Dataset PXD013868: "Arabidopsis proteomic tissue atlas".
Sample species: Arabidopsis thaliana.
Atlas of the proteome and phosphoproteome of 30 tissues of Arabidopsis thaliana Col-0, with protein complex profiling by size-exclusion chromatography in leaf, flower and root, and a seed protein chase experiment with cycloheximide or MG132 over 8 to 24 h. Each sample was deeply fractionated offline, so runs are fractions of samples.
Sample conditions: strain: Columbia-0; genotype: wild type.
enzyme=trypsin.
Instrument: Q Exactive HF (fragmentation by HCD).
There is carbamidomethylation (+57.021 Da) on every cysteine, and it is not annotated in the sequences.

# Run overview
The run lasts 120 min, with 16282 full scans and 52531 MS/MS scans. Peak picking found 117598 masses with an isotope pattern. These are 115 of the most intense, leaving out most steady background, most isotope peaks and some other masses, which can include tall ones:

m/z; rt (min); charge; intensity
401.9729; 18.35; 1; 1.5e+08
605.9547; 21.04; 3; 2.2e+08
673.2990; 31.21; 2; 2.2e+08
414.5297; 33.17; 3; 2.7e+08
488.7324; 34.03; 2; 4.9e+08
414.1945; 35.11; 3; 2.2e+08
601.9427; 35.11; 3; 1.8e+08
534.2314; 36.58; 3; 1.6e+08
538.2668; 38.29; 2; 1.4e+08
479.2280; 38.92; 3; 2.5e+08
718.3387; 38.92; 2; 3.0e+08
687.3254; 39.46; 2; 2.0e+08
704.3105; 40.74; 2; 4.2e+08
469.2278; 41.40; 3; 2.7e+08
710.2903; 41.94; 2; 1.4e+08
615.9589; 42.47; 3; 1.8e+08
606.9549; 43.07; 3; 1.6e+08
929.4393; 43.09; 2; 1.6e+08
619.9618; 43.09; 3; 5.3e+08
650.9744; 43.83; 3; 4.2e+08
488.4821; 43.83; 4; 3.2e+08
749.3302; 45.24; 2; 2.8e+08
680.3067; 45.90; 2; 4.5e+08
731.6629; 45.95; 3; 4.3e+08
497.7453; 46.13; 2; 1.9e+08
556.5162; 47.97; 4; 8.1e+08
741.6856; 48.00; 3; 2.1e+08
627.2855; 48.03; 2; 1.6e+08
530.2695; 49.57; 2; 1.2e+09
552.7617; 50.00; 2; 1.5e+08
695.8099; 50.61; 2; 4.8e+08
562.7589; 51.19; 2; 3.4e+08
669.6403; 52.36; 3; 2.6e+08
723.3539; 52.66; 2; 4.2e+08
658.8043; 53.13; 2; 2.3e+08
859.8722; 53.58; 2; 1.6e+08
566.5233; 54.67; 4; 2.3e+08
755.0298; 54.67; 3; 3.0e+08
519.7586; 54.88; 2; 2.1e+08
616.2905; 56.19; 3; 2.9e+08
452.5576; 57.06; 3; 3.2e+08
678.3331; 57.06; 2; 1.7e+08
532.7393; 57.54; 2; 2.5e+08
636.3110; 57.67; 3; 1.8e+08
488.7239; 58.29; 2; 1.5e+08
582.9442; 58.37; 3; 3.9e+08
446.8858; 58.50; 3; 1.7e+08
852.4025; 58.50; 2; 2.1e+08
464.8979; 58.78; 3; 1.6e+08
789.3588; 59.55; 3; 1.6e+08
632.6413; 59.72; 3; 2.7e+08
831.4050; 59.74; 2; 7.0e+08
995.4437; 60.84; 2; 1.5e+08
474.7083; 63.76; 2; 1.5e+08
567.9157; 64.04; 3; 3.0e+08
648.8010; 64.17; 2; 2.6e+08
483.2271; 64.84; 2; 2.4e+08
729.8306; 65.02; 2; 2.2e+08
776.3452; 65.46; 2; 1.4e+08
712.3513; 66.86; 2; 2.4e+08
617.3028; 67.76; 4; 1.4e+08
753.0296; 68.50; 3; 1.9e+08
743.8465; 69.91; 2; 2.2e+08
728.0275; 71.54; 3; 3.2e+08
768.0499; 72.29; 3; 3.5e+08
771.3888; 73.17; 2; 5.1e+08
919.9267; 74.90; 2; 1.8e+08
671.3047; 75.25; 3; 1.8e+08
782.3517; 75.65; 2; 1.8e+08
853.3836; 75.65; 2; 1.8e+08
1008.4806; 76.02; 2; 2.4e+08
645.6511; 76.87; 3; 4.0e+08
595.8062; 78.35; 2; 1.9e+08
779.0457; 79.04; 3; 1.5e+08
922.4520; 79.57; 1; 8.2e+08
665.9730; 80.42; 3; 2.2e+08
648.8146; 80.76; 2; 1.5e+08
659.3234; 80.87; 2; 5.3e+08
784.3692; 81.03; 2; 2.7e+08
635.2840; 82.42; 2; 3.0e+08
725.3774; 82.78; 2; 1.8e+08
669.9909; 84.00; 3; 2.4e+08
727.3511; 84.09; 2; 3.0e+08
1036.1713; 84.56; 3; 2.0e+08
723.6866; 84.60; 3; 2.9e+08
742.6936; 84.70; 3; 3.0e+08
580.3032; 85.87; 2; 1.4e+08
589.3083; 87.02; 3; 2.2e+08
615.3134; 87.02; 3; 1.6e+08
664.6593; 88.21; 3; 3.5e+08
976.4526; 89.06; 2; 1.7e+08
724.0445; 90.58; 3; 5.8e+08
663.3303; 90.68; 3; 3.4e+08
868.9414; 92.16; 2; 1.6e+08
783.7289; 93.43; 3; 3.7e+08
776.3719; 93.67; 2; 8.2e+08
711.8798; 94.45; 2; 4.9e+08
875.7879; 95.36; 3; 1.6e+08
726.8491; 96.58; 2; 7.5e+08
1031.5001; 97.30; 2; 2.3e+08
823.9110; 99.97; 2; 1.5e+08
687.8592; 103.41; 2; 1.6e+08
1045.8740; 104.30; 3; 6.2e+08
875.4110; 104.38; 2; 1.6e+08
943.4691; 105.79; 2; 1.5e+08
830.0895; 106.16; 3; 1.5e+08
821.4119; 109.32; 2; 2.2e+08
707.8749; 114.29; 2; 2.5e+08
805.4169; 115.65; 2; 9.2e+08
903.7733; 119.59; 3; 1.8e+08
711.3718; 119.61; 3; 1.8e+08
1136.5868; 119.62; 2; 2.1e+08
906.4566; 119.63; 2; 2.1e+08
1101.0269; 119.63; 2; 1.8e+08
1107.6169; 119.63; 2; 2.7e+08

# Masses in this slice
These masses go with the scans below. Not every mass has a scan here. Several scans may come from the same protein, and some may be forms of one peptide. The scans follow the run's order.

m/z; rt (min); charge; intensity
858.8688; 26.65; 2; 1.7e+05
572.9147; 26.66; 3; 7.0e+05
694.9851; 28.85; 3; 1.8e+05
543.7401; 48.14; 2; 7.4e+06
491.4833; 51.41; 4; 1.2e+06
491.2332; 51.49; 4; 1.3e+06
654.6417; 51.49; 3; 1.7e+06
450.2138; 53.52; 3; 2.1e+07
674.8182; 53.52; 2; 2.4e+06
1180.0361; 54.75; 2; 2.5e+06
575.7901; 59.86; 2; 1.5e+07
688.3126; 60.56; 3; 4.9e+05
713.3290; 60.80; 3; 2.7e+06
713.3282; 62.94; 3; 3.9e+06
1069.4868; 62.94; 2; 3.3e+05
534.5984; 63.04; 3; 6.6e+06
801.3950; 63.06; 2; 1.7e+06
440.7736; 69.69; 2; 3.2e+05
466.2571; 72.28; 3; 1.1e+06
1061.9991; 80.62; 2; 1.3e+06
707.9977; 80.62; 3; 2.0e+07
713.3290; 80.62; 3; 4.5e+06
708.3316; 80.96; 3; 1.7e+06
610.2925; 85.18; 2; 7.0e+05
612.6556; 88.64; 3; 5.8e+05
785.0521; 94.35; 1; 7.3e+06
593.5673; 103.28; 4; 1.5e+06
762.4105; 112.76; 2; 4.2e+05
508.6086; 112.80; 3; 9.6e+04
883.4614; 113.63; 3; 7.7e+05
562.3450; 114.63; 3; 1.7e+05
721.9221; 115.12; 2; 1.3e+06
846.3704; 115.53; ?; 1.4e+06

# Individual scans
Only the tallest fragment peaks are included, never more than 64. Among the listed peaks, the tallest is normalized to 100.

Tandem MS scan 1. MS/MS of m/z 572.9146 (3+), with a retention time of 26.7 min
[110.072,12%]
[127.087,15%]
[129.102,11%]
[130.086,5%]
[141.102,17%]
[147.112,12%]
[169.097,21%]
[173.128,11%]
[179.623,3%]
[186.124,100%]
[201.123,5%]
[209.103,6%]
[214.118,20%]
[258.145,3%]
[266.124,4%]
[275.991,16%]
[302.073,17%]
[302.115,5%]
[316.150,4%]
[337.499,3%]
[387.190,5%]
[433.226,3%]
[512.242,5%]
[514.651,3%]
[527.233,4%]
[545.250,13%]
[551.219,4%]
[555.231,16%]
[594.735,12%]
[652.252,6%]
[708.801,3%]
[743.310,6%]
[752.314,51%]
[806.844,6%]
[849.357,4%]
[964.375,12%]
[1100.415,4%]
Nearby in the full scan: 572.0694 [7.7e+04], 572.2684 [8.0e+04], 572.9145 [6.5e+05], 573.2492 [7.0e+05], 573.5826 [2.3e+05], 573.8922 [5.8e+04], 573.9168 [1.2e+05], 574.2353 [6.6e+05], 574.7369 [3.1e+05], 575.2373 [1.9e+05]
Identified fragments:
a2: 186.124
y13 2+: 752.314
b2: 214.118
y10 2+: 594.735
y1: 147.112
y8: 964.375
imm H: 110.072
y1-H2O: 129.102
int SL-CO: 173.128
y11 2+: 652.252
y13-H2O 2+: 743.310
int SL: 201.123
y3-NH3: 387.190
y1-NH3: 130.086
b5-NH3: 512.242
y7: 849.357
int SLD: 316.150
y9 2+: 551.219
y12 2+: 708.801
y2-H2O: 258.145
Putative IDs:
#1 NVSLDSHDENSDQEK | 99%
From: Sister chromatid cohesion protein PDS5 homolog A (PDS5A, B6EUB3)

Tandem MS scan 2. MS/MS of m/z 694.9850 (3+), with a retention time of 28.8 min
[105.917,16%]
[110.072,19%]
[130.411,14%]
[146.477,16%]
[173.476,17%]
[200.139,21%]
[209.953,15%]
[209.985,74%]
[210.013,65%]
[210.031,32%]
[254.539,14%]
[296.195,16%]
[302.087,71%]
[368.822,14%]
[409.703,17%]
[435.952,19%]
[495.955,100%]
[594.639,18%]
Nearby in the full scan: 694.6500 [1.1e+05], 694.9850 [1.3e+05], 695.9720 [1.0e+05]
Identified fragments: none made
Putative IDs: no confident match

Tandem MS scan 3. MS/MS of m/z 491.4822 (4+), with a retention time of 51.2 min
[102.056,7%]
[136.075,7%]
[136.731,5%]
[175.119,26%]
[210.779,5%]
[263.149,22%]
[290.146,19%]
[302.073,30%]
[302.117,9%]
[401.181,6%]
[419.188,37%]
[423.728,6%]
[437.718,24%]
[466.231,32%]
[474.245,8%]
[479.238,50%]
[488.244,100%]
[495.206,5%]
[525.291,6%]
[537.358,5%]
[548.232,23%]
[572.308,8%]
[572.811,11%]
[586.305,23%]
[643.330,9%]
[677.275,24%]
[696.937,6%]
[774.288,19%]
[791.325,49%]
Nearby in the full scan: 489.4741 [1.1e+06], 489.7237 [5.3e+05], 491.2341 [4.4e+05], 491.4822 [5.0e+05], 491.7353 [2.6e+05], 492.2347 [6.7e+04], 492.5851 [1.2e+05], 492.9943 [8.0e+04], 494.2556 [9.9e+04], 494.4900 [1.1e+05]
Identified fragments:
b7 2+: 488.244
b7-H2O 2+: 479.238
y6: 791.325
y3: 419.188
y1: 175.119
b6 2+: 437.718
y5: 677.275
b9 2+: 586.305
y4: 548.232
b4 2+: 263.149
y6-NH3: 774.288
y2: 290.146
int DW: 302.117
b10 2+: 643.330
imm E: 102.056
imm Y: 136.075
y3-H2O: 401.181
b4: 525.291
Putative IDs:
#1 RRPDWYTPVNEEEDR with an M+1 precursor | 99%
From: Uncharacterized protein (Q9FMY0)

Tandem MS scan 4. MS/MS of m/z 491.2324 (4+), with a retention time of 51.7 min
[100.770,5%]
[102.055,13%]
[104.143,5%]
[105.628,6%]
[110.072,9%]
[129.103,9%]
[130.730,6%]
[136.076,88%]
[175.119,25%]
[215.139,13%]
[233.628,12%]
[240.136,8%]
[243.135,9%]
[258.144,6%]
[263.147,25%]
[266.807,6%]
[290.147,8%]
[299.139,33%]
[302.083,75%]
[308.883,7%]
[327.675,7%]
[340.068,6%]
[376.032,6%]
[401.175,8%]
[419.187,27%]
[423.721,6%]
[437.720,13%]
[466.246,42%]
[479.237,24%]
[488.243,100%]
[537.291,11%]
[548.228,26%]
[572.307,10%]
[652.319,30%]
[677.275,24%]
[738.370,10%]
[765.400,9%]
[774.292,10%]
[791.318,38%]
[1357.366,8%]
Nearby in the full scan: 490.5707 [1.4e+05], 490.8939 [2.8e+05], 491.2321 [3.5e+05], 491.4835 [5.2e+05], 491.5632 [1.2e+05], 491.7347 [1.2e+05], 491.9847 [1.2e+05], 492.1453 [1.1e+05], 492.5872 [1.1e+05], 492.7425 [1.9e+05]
Identified fragments:
b7 2+: 488.243
imm Y: 136.076
y6: 791.318
y3: 419.187
y4: 548.228
y1: 175.119
b4 2+: 263.147
b7-H2O 2+: 479.237
y5: 677.275
b6 2+: 437.720
imm E: 102.055
y6-NH3: 774.292
y2: 290.147
y3-H2O: 401.175
Putative IDs:
#1 RRPDWYTPVNEEEDR | 99%
From: Uncharacterized protein (Q9FMY0)

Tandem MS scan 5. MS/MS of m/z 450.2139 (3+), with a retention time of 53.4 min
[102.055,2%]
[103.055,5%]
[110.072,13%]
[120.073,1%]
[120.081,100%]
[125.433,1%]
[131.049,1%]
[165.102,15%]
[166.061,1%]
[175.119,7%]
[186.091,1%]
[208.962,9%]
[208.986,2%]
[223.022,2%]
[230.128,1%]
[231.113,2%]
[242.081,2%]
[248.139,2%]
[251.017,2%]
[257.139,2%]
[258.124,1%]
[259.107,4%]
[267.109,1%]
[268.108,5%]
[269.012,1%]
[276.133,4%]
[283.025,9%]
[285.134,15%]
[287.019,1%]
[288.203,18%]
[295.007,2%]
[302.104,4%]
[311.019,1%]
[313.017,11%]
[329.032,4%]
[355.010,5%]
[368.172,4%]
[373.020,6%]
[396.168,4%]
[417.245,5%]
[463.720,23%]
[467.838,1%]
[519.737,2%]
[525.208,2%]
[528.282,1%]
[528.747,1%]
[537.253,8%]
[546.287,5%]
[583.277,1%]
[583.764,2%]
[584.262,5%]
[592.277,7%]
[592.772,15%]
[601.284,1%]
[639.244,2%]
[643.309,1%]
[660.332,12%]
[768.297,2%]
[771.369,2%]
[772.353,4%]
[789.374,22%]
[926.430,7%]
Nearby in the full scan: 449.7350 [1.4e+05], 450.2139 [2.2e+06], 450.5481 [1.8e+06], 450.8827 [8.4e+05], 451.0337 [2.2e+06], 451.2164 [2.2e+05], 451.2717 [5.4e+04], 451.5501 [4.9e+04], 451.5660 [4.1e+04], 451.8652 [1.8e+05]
Identified fragments:
imm F: 120.081
y7 2+: 463.720
y6: 789.374
y2: 288.203
y9-NH3 2+: 592.772
int FH: 285.134
imm H: 110.072
y5: 660.332
y8 2+: 537.253
y1: 175.119
y7: 926.430
y9-H2O 2+: 592.277
y4: 546.287
y3: 417.245
b2-NH3: 259.107
b2: 276.133
y6-NH3: 772.353
int FH-CO: 257.139
y6-H2O: 771.369
a2: 248.139
imm E: 102.055
b2-H2O: 258.124
int HE: 267.109
y9 2+: 601.284
y4-H2O: 528.282
y8-NH3 2+: 528.747
y5-NH3: 643.309
Putative IDs:
#1 FQFHENEELR | 99%
From: Importin subunit alpha-9 (IMPA9, F4KF65)

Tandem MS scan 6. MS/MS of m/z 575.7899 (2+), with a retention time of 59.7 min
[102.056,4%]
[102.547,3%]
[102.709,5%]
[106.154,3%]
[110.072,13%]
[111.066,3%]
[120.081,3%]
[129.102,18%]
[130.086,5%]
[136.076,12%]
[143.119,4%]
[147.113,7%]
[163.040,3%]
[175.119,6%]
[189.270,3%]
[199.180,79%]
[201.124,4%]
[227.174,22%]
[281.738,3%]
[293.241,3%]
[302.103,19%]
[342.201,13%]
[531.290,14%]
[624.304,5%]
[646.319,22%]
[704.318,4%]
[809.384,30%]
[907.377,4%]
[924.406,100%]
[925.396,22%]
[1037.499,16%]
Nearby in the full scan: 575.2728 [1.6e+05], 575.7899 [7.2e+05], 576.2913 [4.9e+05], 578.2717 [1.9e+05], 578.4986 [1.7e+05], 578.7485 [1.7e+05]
Identified fragments:
y7: 924.406
a2: 199.180
y6: 809.384
b2: 227.174
y5: 646.319
y8: 1037.499
y4: 531.290
b3: 342.201
imm Y: 136.076
y1: 175.119
y7-NH3: 907.377
imm E: 102.056
Putative IDs:
#1 LLDYDENIR | 99%
From: Sister chromatid cohesion protein PDS5 homolog A (PDS5A, B6EUB3)

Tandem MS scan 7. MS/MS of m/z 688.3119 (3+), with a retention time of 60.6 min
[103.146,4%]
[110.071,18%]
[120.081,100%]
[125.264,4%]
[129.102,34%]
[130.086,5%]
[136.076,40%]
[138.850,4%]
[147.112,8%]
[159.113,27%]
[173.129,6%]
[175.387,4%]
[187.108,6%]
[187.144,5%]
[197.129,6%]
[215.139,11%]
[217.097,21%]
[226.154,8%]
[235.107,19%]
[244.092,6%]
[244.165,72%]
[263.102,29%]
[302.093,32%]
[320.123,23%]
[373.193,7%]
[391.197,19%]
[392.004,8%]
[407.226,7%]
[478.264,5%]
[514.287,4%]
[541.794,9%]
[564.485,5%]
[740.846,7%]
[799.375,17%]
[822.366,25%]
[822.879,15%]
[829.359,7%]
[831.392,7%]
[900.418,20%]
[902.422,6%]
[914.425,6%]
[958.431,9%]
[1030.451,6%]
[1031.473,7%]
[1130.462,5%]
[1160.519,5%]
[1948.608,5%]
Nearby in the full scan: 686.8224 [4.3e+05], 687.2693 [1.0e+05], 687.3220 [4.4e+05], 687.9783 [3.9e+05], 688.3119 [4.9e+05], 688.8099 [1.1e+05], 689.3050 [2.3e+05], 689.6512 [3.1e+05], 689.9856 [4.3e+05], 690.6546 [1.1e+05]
Identified fragments:
imm F: 120.081
y2: 244.165
imm Y: 136.076
y1-H2O: 129.102
b2: 263.102
y13 2+: 822.366
b3: 320.123
y15 2+: 900.418
a2: 235.107
y1: 147.112
y2-H2O: 226.154
y3: 407.226
y12 2+: 740.846
int EN: 244.092
y4: 478.264
y1-NH3: 130.086
Putative IDs:
#1 FDGVYCENKDDQLAYPK with an M+1 precursor | 99%
From: MAG2-interacting protein 2 (MIP2, Q9FIN7)

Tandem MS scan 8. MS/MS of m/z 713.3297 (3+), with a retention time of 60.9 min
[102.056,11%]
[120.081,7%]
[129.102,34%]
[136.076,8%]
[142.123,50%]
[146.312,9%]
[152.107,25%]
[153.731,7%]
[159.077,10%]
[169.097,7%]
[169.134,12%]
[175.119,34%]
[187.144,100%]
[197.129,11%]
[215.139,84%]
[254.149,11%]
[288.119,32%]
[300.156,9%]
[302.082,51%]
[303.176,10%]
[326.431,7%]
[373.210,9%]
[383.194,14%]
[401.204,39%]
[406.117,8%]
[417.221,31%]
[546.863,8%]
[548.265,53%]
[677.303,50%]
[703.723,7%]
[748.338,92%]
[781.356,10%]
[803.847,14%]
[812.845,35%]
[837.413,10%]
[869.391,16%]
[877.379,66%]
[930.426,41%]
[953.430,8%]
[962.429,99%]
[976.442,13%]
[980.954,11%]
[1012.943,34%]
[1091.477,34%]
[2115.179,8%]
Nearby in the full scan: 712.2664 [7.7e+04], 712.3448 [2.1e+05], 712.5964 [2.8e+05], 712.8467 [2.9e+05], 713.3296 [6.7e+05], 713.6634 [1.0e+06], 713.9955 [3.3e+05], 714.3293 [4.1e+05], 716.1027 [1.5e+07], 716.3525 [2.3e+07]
Identified fragments:
a2: 187.144
y16 2+: 962.429
y6: 748.338
b2: 215.139
y7: 877.379
y4: 548.265
y5: 677.303
y16-CH4SO 2+: 930.426
b4: 401.204
y13 2+: 812.845
y9: 1091.477
y1: 175.119
y17 2+: 1012.943
int TGE: 288.119
y3: 417.221
y14 2+: 869.391
y13-H2O 2+: 803.847
b4-H2O: 383.194
y8: 976.442
b3-H2O: 254.149
imm E: 102.056
y17-CH4SO 2+: 980.954
b2-H2O: 197.129
y2: 303.176
int TG: 159.077
a4: 373.210
int GEI: 300.156
y16-H2O 2+: 953.430
Putative IDs:
#1 LTGEIEEM[Oxidation]KDVEAEMNQR | 99%
From: Peroxisomal and mitochondrial division factor 1 (PMD1, Q9LXR8)

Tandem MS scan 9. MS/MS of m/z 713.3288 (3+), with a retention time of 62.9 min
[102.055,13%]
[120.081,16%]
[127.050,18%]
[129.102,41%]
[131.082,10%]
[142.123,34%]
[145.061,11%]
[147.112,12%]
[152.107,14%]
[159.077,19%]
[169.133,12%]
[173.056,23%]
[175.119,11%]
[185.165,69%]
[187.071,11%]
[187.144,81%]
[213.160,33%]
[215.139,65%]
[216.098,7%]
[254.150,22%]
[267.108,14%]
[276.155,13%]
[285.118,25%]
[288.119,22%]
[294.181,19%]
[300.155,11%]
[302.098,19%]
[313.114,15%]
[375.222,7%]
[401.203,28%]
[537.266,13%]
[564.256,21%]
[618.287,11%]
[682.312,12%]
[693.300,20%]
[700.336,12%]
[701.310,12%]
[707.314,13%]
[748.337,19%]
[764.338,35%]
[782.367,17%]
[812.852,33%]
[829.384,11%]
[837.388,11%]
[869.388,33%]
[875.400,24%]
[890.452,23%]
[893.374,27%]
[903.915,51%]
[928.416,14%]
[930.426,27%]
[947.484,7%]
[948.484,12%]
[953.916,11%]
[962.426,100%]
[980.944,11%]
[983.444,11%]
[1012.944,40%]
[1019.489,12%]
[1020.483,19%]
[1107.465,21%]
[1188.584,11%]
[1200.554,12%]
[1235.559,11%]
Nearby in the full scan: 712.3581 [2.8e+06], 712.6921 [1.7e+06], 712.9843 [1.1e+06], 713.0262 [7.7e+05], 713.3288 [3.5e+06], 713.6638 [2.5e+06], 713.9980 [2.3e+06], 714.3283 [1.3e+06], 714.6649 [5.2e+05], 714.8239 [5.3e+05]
The same precursor as scan 8, but 2 min later. A modification may sit on another residue here, which would move the fragments between the two sites. Recurring here: that scan's b2, b4, y1, y13 2+, y14 2+, y16 2+ and y17 2+.
Identified fragments:
y16 2+: 962.426
a2: 187.144
b2: 215.139
y17 2+: 1012.944
y6: 764.338
y13 2+: 812.852
y14 2+: 869.388
b4: 401.203
y16-CH4SO 2+: 930.426
y7: 893.374
b3-H2O: 254.150
int TGE: 288.119
y9: 1107.465
y4: 564.256
y5: 693.300
y12 2+: 748.337
int TG: 159.077
imm E: 102.055
y6-CH4SO: 700.336
y14-CH4SO 2+: 837.388
y16-NH3 2+: 953.916
y10 2+: 618.287
int GEI: 300.155
y10: 1235.559
y1: 175.119
y17-CH4SO 2+: 980.944
int GE: 187.071
y7-CH4SO: 829.384
int TG-CO: 131.082
Putative IDs:
#1 LTGEIEEMKDVEAEM[Oxidation]NQR | 99%
From: Peroxisomal and mitochondrial division factor 1 (PMD1, Q9LXR8)
Looks chimeric with: LVSQKFEDPAEGEDTLVEK/3 at m/z 712.02, with y1 147.112, b2 213.160, y2 276.155, y3 375.222, y8 890.452, b8 947.484, y9 1019.489

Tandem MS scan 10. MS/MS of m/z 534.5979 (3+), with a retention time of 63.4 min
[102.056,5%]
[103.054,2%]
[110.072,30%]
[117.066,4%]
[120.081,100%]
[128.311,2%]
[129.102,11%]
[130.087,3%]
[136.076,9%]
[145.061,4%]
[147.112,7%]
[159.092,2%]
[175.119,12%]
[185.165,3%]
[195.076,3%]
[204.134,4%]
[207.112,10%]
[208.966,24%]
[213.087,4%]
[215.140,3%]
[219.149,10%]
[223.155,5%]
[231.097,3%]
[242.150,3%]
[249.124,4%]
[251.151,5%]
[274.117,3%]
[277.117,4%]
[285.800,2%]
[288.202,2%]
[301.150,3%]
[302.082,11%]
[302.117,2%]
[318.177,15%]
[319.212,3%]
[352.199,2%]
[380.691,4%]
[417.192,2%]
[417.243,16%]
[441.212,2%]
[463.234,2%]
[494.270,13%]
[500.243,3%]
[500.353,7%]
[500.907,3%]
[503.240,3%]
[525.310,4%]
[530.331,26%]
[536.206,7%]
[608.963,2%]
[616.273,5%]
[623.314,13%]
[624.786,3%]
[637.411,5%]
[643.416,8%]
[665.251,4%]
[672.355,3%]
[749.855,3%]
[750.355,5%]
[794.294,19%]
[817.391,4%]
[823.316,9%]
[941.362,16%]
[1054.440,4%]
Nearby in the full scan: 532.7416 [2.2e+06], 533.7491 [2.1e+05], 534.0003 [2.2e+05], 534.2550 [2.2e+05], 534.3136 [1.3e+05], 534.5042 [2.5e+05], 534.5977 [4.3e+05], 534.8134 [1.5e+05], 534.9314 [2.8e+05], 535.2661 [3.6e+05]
Identified fragments:
imm F: 120.081
imm H: 110.072
y5: 530.331
b7-H2O: 794.294
b8-H2O: 941.362
y4: 417.243
y3: 318.177
y1-H2O: 129.102
y6: 643.416
b5-H2O: 536.206
y1: 147.112
a1: 102.056
int EF-CO: 249.124
y2: 204.134
int EF: 277.117
b9-H2O: 1054.440
b6-H2O: 665.251
y1-NH3: 130.087
y12 2+: 672.355
y3-NH3: 301.150
a2: 231.097
Putative IDs:
#1 EESAHEEFLLVNGK | 99%
From: Putative RNA polymerase II subunit B1 CTD phosphatase RPAP2 homolog (At5g26760, F4K1B1)

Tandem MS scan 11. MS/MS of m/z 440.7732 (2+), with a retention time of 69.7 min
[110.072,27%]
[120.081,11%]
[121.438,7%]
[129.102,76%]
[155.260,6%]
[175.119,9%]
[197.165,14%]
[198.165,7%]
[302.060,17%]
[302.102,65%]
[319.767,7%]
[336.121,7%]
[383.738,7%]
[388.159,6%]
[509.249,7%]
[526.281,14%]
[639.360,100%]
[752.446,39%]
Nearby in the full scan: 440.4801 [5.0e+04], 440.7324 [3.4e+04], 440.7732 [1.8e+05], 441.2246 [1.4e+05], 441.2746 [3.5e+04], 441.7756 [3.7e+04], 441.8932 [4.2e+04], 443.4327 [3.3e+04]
Identified fragments:
y5: 639.360
y6: 752.446
y4: 526.281
imm F: 120.081
y1: 175.119
y4-NH3: 509.249
Putative IDs:
#1 KILFGFR | 95%
From: Sister chromatid cohesion protein PDS5 homolog A (PDS5A, B6EUB3)

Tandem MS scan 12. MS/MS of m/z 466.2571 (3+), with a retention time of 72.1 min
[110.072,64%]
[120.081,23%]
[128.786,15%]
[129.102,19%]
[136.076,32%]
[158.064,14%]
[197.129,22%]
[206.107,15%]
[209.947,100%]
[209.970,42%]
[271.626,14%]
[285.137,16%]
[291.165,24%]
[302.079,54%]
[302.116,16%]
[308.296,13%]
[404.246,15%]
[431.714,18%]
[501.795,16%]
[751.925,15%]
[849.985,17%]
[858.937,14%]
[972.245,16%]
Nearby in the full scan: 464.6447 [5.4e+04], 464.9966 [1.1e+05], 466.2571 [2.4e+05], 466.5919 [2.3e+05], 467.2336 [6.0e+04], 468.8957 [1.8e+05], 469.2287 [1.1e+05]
Identified fragments: none made
Putative IDs: unidentified

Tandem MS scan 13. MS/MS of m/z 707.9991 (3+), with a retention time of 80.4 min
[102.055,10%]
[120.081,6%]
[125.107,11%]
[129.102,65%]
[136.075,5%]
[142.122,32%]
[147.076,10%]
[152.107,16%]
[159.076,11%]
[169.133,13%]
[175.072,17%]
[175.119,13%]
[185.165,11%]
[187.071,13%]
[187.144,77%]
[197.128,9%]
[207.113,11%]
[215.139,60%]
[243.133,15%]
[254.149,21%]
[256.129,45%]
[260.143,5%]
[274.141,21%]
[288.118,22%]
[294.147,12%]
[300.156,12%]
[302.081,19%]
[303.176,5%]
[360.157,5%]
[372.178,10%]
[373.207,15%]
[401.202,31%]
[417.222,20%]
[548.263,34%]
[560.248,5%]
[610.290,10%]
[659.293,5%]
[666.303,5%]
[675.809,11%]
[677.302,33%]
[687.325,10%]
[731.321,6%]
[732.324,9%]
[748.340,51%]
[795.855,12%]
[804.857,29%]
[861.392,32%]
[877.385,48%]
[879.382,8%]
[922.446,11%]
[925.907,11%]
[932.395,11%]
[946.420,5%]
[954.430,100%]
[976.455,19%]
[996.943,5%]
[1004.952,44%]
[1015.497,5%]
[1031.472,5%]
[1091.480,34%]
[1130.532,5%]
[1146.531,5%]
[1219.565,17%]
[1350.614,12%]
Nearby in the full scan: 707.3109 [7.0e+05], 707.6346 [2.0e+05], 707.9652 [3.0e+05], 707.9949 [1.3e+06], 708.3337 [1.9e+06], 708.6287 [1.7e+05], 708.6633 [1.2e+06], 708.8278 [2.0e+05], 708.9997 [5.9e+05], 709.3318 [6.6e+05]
Compared with scan 9, the neutral mass is about 15.99 Da lighter. Shared peaks include scan 9's b2, b4 and y1. Shifted by that mass: scan 9's y4 to 548.263, y5 to 677.302, y6 to 748.340, y7 to 877.385, y9 to 1091.480.
Identified fragments:
y16 2+: 954.430
a2: 187.144
b2: 215.139
y6: 748.340
y7: 877.385
y17 2+: 1004.952
y9: 1091.480
y4: 548.263
y5: 677.302
y14 2+: 861.392
b4: 401.202
y13 2+: 804.857
int TGE: 288.118
b3-H2O: 254.149
y3: 417.222
y8: 976.455
y10: 1219.565
a4: 373.207
int EI: 243.133
y1: 175.119
int GE: 187.071
y13-H2O 2+: 795.855
int GEI: 300.156
y11: 1350.614
y11 2+: 675.809
y15 2+: 925.907
int TG: 159.076
imm E: 102.055
y10 2+: 610.290
int EIE: 372.178
b2-H2O: 197.128
y6-NH3: 731.321
y5-H2O: 659.293
int MK: 260.143
y2: 303.176
b10: 1146.531
Putative IDs:
#1 LTGEIEEMKDVEAEMNQR | 99%
From: Peroxisomal and mitochondrial division factor 1 (PMD1, Q9LXR8)

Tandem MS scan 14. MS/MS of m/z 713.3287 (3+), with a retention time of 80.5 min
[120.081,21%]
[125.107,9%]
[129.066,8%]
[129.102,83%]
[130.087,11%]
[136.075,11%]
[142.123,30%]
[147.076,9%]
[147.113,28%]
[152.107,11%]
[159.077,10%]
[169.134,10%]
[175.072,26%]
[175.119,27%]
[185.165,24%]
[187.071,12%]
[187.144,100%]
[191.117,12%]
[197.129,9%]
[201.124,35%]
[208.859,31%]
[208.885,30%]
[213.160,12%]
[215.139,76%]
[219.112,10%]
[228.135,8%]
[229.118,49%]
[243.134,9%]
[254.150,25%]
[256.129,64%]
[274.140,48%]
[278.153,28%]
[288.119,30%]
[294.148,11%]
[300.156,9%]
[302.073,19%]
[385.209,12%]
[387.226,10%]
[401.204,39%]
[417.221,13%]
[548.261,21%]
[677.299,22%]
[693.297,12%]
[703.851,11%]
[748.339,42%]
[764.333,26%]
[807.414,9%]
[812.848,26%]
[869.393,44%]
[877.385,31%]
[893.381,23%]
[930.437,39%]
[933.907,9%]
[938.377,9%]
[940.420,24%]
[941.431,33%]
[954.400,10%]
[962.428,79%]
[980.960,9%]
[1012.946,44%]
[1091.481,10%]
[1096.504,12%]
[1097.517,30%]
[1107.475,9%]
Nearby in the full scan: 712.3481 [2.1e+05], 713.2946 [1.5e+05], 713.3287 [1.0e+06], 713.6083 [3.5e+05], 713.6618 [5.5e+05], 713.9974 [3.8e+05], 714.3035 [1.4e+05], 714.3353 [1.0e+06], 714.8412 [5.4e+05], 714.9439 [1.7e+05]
The same precursor as scan 9, but 18 min later. A modification may sit on another residue here, which would move the fragments between the two sites. Recurring here: scan 9's b2, b4, y1, y13 2+, y14 2+, y16 2+ and y17 2+.
Identified fragments:
a2: 187.144
y16 2+: 962.428
b2: 215.139
y14 2+: 869.393
y17 2+: 1012.946
y6: 748.339
b4: 401.204
y7: 877.385
int TGE: 288.119
y1: 175.119
y13 2+: 812.848
b3-H2O: 254.150
y5: 677.299
y4: 548.261
y3: 417.221
y9: 1091.481
int GEI: 300.156
b2-H2O: 197.129
y15 2+: 933.907
Putative IDs:
#1 LTGEIEEM[Oxidation]KDVEAEMNQR | 95%
From: Peroxisomal and mitochondrial division factor 1 (PMD1, Q9LXR8)

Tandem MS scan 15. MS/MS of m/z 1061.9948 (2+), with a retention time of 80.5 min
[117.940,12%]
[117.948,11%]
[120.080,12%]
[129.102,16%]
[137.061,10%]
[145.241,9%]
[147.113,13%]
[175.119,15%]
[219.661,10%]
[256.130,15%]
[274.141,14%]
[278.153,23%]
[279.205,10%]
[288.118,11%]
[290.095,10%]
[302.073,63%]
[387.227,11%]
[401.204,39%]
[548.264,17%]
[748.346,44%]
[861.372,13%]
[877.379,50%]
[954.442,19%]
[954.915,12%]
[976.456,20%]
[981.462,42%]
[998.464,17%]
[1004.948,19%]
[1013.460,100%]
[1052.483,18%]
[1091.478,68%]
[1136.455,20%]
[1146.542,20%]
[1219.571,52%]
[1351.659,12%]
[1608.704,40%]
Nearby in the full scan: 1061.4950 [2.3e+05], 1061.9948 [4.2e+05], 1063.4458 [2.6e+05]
Identified fragments:
y9: 1091.478
y10: 1219.571
y7: 877.379
y6: 748.346
y13: 1608.704
b4: 401.204
y8: 976.456
b10: 1146.542
y16 2+: 954.442
y17 2+: 1004.948
precursor-H2O 2+: 1052.483
y4: 548.264
y1: 175.119
int TGE: 288.118
Putative IDs:
#1 LTGEIEEMKDVEAEMNQR with an M+1 precursor | 99%
From: Peroxisomal and mitochondrial division factor 1 (PMD1, Q9LXR8)

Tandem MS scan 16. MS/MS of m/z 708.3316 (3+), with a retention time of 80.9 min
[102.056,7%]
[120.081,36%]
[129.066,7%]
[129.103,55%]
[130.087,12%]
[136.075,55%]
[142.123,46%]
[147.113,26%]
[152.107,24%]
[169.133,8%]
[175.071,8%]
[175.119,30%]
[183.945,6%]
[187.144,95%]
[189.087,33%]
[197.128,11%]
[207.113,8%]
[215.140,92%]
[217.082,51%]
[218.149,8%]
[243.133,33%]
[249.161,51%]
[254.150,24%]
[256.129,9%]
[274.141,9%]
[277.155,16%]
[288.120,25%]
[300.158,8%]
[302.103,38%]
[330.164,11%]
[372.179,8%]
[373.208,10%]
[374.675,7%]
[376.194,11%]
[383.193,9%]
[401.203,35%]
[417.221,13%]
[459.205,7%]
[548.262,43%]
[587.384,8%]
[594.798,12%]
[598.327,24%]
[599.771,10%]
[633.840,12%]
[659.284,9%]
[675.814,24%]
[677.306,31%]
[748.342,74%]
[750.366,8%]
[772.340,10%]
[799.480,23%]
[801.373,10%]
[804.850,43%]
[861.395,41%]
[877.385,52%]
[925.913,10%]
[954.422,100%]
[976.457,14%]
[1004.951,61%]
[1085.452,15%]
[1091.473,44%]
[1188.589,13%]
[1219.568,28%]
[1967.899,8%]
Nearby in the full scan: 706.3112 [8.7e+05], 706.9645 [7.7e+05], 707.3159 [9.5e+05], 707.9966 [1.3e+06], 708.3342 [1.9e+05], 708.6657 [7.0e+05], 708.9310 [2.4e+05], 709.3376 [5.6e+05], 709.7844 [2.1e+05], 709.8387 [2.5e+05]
Identified fragments:
y16 2+: 954.422
a2: 187.144
b2: 215.140
y6: 748.342
y17 2+: 1004.951
y7: 877.385
y9: 1091.473
y13 2+: 804.850
y4: 548.262
y14 2+: 861.395
b4: 401.203
int EI: 243.133
y5: 677.306
y1: 175.119
y10: 1219.568
int TGE: 288.120
y11 2+: 675.814
b3-H2O: 254.150
y8: 976.457
y3: 417.221
b2-H2O: 197.128
y15 2+: 925.913
a4: 373.208
y5-H2O: 659.284
b4-H2O: 383.193
int EIE: 372.179
int GEI: 300.158
imm E: 102.056
y6 2+: 374.675
Putative IDs:
#1 LTGEIEEMKDVEAEMNQR with an M+1 precursor | 99%
From: Peroxisomal and mitochondrial division factor 1 (PMD1, Q9LXR8)

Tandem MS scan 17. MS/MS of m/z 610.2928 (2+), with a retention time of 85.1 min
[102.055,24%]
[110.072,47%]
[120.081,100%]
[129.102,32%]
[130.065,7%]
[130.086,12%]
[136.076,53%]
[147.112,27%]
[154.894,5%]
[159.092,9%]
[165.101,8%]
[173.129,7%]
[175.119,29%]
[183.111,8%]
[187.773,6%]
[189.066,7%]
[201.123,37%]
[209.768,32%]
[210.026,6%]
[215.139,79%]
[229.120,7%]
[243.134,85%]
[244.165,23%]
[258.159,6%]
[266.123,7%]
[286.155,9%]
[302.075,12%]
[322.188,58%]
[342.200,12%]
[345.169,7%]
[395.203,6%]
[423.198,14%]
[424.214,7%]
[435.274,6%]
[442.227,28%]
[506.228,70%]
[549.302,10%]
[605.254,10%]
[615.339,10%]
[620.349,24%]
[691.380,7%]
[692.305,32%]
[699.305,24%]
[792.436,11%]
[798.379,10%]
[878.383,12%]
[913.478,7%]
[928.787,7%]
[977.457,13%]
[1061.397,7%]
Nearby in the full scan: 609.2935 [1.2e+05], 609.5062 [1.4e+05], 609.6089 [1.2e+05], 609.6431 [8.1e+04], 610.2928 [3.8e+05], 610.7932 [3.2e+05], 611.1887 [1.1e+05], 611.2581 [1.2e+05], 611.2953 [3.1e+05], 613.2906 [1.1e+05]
Identified fragments:
b2: 243.134
a2: 215.139
y4: 506.228
y5: 692.305
y1-H2O: 129.102
y4-CH4SO: 442.227
y1: 147.112
imm E: 102.055
y7: 977.457
b3: 342.200
y6: 878.383
y1-NH3: 130.086
imm W: 159.092
Putative IDs:
#1 IEVWWPM[Oxidation]DK | 99%
From: Sister chromatid cohesion protein PDS5 homolog A (PDS5A, B6EUB3)

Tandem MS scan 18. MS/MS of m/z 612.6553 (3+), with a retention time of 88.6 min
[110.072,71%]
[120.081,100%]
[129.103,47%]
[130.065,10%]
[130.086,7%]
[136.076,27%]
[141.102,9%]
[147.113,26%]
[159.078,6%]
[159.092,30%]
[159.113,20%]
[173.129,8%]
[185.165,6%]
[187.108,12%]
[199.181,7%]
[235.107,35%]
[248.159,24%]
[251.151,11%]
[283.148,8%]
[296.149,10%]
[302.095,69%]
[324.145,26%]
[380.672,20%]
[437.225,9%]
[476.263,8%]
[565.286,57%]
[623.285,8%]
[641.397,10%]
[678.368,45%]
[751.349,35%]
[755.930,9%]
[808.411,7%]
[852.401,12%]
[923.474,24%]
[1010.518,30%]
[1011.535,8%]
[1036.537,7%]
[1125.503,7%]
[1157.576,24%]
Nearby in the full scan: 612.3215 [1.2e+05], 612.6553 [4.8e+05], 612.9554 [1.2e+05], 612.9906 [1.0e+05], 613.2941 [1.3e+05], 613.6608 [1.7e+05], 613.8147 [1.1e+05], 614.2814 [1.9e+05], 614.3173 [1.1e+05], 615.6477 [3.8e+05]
Identified fragments:
imm F: 120.081
imm H: 110.072
b4: 565.286
y1-H2O: 129.103
b5: 678.368
int FS: 235.107
imm W: 159.092
y9: 1010.518
y1: 147.113
b2: 324.145
y10: 1157.576
y2: 248.159
y8: 923.474
a2: 296.149
b3: 437.225
b4 2+: 283.148
y4: 476.263
b6-NH3: 808.411
y1-NH3: 130.086
Putative IDs:
#1 HWIQIFSGFDKVETK with an M+1 precursor | 99%
From: Sister chromatid cohesion protein PDS5 homolog A (PDS5A, B6EUB3)

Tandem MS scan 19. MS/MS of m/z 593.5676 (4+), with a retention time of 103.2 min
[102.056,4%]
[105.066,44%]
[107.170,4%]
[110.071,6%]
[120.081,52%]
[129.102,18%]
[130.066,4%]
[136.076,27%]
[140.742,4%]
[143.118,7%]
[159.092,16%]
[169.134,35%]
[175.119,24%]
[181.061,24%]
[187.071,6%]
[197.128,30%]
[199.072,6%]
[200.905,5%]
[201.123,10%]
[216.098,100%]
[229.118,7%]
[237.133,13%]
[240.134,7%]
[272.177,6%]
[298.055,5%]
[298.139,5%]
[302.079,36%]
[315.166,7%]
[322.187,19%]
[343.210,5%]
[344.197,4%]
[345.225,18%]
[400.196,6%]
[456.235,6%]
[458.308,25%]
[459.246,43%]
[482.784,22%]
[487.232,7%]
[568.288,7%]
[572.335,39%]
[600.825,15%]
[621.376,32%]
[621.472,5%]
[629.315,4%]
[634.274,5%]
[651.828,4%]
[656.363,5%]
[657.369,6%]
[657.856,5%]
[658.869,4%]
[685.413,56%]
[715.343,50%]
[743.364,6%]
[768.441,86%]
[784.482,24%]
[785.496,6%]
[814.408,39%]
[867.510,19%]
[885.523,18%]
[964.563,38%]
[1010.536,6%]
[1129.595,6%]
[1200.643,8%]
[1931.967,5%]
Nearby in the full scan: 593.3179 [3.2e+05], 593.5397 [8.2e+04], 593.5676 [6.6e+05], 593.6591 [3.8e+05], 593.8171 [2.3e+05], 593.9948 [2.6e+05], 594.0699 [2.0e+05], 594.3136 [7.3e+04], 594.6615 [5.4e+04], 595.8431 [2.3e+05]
Identified fragments:
b2: 216.098
y5: 685.413
imm F: 120.081
y3: 459.246
y4: 572.335
y1: 175.119
y6: 784.482
y2: 322.187
y7-H2O: 867.510
y7: 885.523
imm W: 159.092
y10 2+: 600.825
int TV: 201.123
y10: 1200.643
b3: 315.166
y9: 1129.595
int GE: 187.071
b2-NH3: 199.072
b13 2+: 743.364
y11 2+: 657.369
imm H: 110.071
b3-NH3: 298.139
y5 2+: 343.210
imm E: 102.056
Putative IDs:
#1 SQVGEEKLWLADETVLLHFR with an M+1 precursor | 99%
From: Sister chromatid cohesion protein PDS5 homolog A (PDS5A, B6EUB3)

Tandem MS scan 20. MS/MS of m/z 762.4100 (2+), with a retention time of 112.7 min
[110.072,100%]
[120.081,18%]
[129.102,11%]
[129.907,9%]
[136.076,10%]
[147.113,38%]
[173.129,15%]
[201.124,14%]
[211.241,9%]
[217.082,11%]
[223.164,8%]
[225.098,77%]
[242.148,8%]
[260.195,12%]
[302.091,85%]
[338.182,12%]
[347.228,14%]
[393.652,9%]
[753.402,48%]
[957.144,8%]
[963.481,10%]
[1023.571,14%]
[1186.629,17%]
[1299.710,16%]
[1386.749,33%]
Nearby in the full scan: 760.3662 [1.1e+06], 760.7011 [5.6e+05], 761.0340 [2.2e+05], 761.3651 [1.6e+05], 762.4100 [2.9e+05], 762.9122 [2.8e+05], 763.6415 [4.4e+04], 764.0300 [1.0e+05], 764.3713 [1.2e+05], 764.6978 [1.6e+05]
Identified fragments:
imm H: 110.072
b2: 225.098
precursor-H2O 2+: 753.402
y1: 147.113
y12: 1386.749
imm F: 120.081
y10: 1186.629
y11: 1299.710
int SL-CO: 173.129
int SL: 201.124
y3: 347.228
y9: 1023.571
y2: 260.195
b3: 338.182
y1-H2O: 129.102
imm Y: 136.076
Putative IDs:
#1 HSLYDFLSTLSIK | 99%
From: Sister chromatid cohesion protein PDS5 homolog A (PDS5A, B6EUB3)

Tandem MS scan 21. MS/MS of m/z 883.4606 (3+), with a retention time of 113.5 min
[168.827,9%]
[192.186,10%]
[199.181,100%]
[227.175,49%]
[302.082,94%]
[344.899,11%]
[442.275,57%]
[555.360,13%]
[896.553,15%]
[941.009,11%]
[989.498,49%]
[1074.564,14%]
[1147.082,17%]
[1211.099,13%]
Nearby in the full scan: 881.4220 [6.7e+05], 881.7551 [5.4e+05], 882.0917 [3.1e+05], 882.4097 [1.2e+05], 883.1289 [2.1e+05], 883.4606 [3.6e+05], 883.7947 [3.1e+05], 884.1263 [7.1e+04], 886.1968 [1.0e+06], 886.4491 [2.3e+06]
Identified fragments:
a2: 199.181
y4: 442.275
b2: 227.175
y17 2+: 989.498
y8: 896.553
y5: 555.360
y22 2+: 1211.099
Putative IDs:
#1 ILEGSGIGNEEYETMKDILLPLGR with an M+1 precursor | 90%
From: Putative RNA polymerase II subunit B1 CTD phosphatase RPAP2 homolog (At5g26760, F4K1B1)

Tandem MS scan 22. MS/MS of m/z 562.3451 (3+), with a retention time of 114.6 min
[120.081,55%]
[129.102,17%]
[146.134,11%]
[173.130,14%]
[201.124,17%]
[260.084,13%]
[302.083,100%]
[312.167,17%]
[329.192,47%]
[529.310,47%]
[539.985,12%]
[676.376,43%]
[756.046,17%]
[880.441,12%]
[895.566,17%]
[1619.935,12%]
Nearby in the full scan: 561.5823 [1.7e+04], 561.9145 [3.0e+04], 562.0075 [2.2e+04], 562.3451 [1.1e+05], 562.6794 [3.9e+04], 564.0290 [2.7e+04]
Identified fragments:
imm F: 120.081
y5: 529.310
y3: 329.192
y6: 676.376
int SL: 201.124
y3-NH3: 312.167
b9: 895.566
int SL-CO: 173.130
Putative IDs:
#1 LKVVGLVGELFSLPGR with an M+1 precursor | 90%
From: Sister chromatid cohesion protein PDS5 homolog A (PDS5A, B6EUB3)

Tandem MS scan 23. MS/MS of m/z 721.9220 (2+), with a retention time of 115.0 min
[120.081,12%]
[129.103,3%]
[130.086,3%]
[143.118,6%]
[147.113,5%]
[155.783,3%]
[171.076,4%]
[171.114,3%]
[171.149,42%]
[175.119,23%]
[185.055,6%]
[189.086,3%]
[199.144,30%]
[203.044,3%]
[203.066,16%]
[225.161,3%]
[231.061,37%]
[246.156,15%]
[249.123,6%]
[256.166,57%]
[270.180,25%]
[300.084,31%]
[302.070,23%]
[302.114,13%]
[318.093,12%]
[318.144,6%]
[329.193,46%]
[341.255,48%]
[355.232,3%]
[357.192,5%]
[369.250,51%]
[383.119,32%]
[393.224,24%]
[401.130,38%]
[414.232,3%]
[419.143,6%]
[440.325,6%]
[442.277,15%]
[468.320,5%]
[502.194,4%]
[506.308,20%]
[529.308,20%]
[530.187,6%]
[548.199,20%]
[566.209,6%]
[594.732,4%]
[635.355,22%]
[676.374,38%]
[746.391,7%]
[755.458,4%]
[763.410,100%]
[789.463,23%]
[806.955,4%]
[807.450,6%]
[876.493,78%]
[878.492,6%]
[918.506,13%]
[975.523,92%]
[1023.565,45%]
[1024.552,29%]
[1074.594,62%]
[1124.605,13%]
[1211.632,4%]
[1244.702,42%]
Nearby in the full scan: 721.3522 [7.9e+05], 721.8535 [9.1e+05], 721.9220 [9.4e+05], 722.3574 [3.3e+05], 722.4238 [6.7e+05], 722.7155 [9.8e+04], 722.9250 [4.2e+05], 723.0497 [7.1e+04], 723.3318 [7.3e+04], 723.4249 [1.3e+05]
Identified fragments:
y9: 975.523
y10: 1074.594
b3: 256.166
b4: 369.250
a4: 341.255
y3: 329.193
a2: 171.149
y12: 1244.702
y6: 676.374
b2: 199.144
int VGL: 270.180
y7: 789.463
y1: 175.119
y5: 529.308
y4: 442.277
y8: 918.506
imm F: 120.081
int GL-CO: 143.118
a5: 440.325
b5: 468.320
int GL: 171.114
Putative IDs:
#1 VVGLVGELFSLPGR | 99%
From: Sister chromatid cohesion protein PDS5 homolog A (PDS5A, B6EUB3)
Looks chimeric with: DDSTFIQELFAR/2 at m/z 721.35, with b2 231.061, y2 246.156, b3 318.093, y3 393.224, b4 419.143, y4 506.308, b5 566.209, y5 635.355, y6 763.410, y7 876.493, y8 1023.565, y9 1124.605

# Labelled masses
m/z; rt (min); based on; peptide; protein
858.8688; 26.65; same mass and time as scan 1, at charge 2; NVSLDSHDENSDQEK; PDS5A
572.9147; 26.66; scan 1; NVSLDSHDENSDQEK; PDS5A
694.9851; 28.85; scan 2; no label; -
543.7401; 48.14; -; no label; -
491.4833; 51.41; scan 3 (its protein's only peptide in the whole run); RRPDWYTPVNEEEDR with an M+1 precursor; Uncharacterized protein (Q9FMY0) (rests on one peptide)
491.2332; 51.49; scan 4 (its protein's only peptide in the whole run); RRPDWYTPVNEEEDR; Uncharacterized protein (Q9FMY0) (rests on one peptide)
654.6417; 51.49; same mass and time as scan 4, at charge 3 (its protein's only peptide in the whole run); RRPDWYTPVNEEEDR; Uncharacterized protein (Q9FMY0) (rests on one peptide)
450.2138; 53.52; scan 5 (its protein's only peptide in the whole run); FQFHENEELR; IMPA9 (rests on one peptide)
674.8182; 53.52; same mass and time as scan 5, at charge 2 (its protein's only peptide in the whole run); FQFHENEELR; IMPA9 (rests on one peptide)
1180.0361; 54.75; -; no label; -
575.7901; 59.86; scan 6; LLDYDENIR; PDS5A
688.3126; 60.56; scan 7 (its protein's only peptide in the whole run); FDGVYCENKDDQLAYPK with an M+1 precursor; MIP2 (rests on one peptide)
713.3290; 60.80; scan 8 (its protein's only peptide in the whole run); LTGEIEEM[Oxidation]KDVEAEMNQR; PMD1 (rests on one peptide)
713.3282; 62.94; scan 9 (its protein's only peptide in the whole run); LTGEIEEMKDVEAEM[Oxidation]NQR; PMD1 (rests on one peptide)
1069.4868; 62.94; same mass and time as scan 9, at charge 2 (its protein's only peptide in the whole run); LTGEIEEMKDVEAEM[Oxidation]NQR; PMD1 (rests on one peptide)
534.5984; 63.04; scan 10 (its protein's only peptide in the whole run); EESAHEEFLLVNGK; At5g26760 (rests on one peptide)
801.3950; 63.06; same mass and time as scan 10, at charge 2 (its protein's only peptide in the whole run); EESAHEEFLLVNGK; At5g26760 (rests on one peptide)
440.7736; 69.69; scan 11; KILFGFR; PDS5A
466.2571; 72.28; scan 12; no label; -
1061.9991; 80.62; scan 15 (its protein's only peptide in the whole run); LTGEIEEMKDVEAEMNQR with an M+1 precursor; PMD1 (rests on one peptide)
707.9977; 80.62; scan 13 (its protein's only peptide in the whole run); LTGEIEEMKDVEAEMNQR; PMD1 (rests on one peptide)
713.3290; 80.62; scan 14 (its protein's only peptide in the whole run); LTGEIEEM[Oxidation]KDVEAEMNQR; PMD1 (rests on one peptide)
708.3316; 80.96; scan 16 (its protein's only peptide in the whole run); LTGEIEEMKDVEAEMNQR with an M+1 precursor; PMD1 (rests on one peptide)
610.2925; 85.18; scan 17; IEVWWPM[Oxidation]DK; PDS5A
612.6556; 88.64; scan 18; HWIQIFSGFDKVETK with an M+1 precursor; PDS5A
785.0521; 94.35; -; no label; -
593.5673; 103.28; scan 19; SQVGEEKLWLADETVLLHFR with an M+1 precursor; PDS5A
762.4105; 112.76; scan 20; HSLYDFLSTLSIK; PDS5A
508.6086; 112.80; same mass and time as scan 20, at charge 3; HSLYDFLSTLSIK; PDS5A
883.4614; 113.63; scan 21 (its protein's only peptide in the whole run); ILEGSGIGNEEYETMKDILLPLGR with an M+1 precursor; At5g26760 (rests on one peptide)
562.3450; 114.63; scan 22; LKVVGLVGELFSLPGR with an M+1 precursor; PDS5A
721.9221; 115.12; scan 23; VVGLVGELFSLPGR; PDS5A
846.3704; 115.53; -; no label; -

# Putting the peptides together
- Scans 1, 6, 11, 17, 18, 19, 20, 22 and 23: 9 peptides of Sister chromatid cohesion protein PDS5 homolog A (PDS5A, B6EUB3). These scans cover residues 283-298, 354-362, 470-484, 521-527, 586-598, 1095-1114, 1279-1293 and 1372-1380 of its 1605 residues.
- Scans 10 and 21: 2 peptides of Putative RNA polymerase II subunit B1 CTD phosphatase RPAP2 homolog (At5g26760, F4K1B1). These scans cover residues 591-604 and 702-725 of its 735 residues.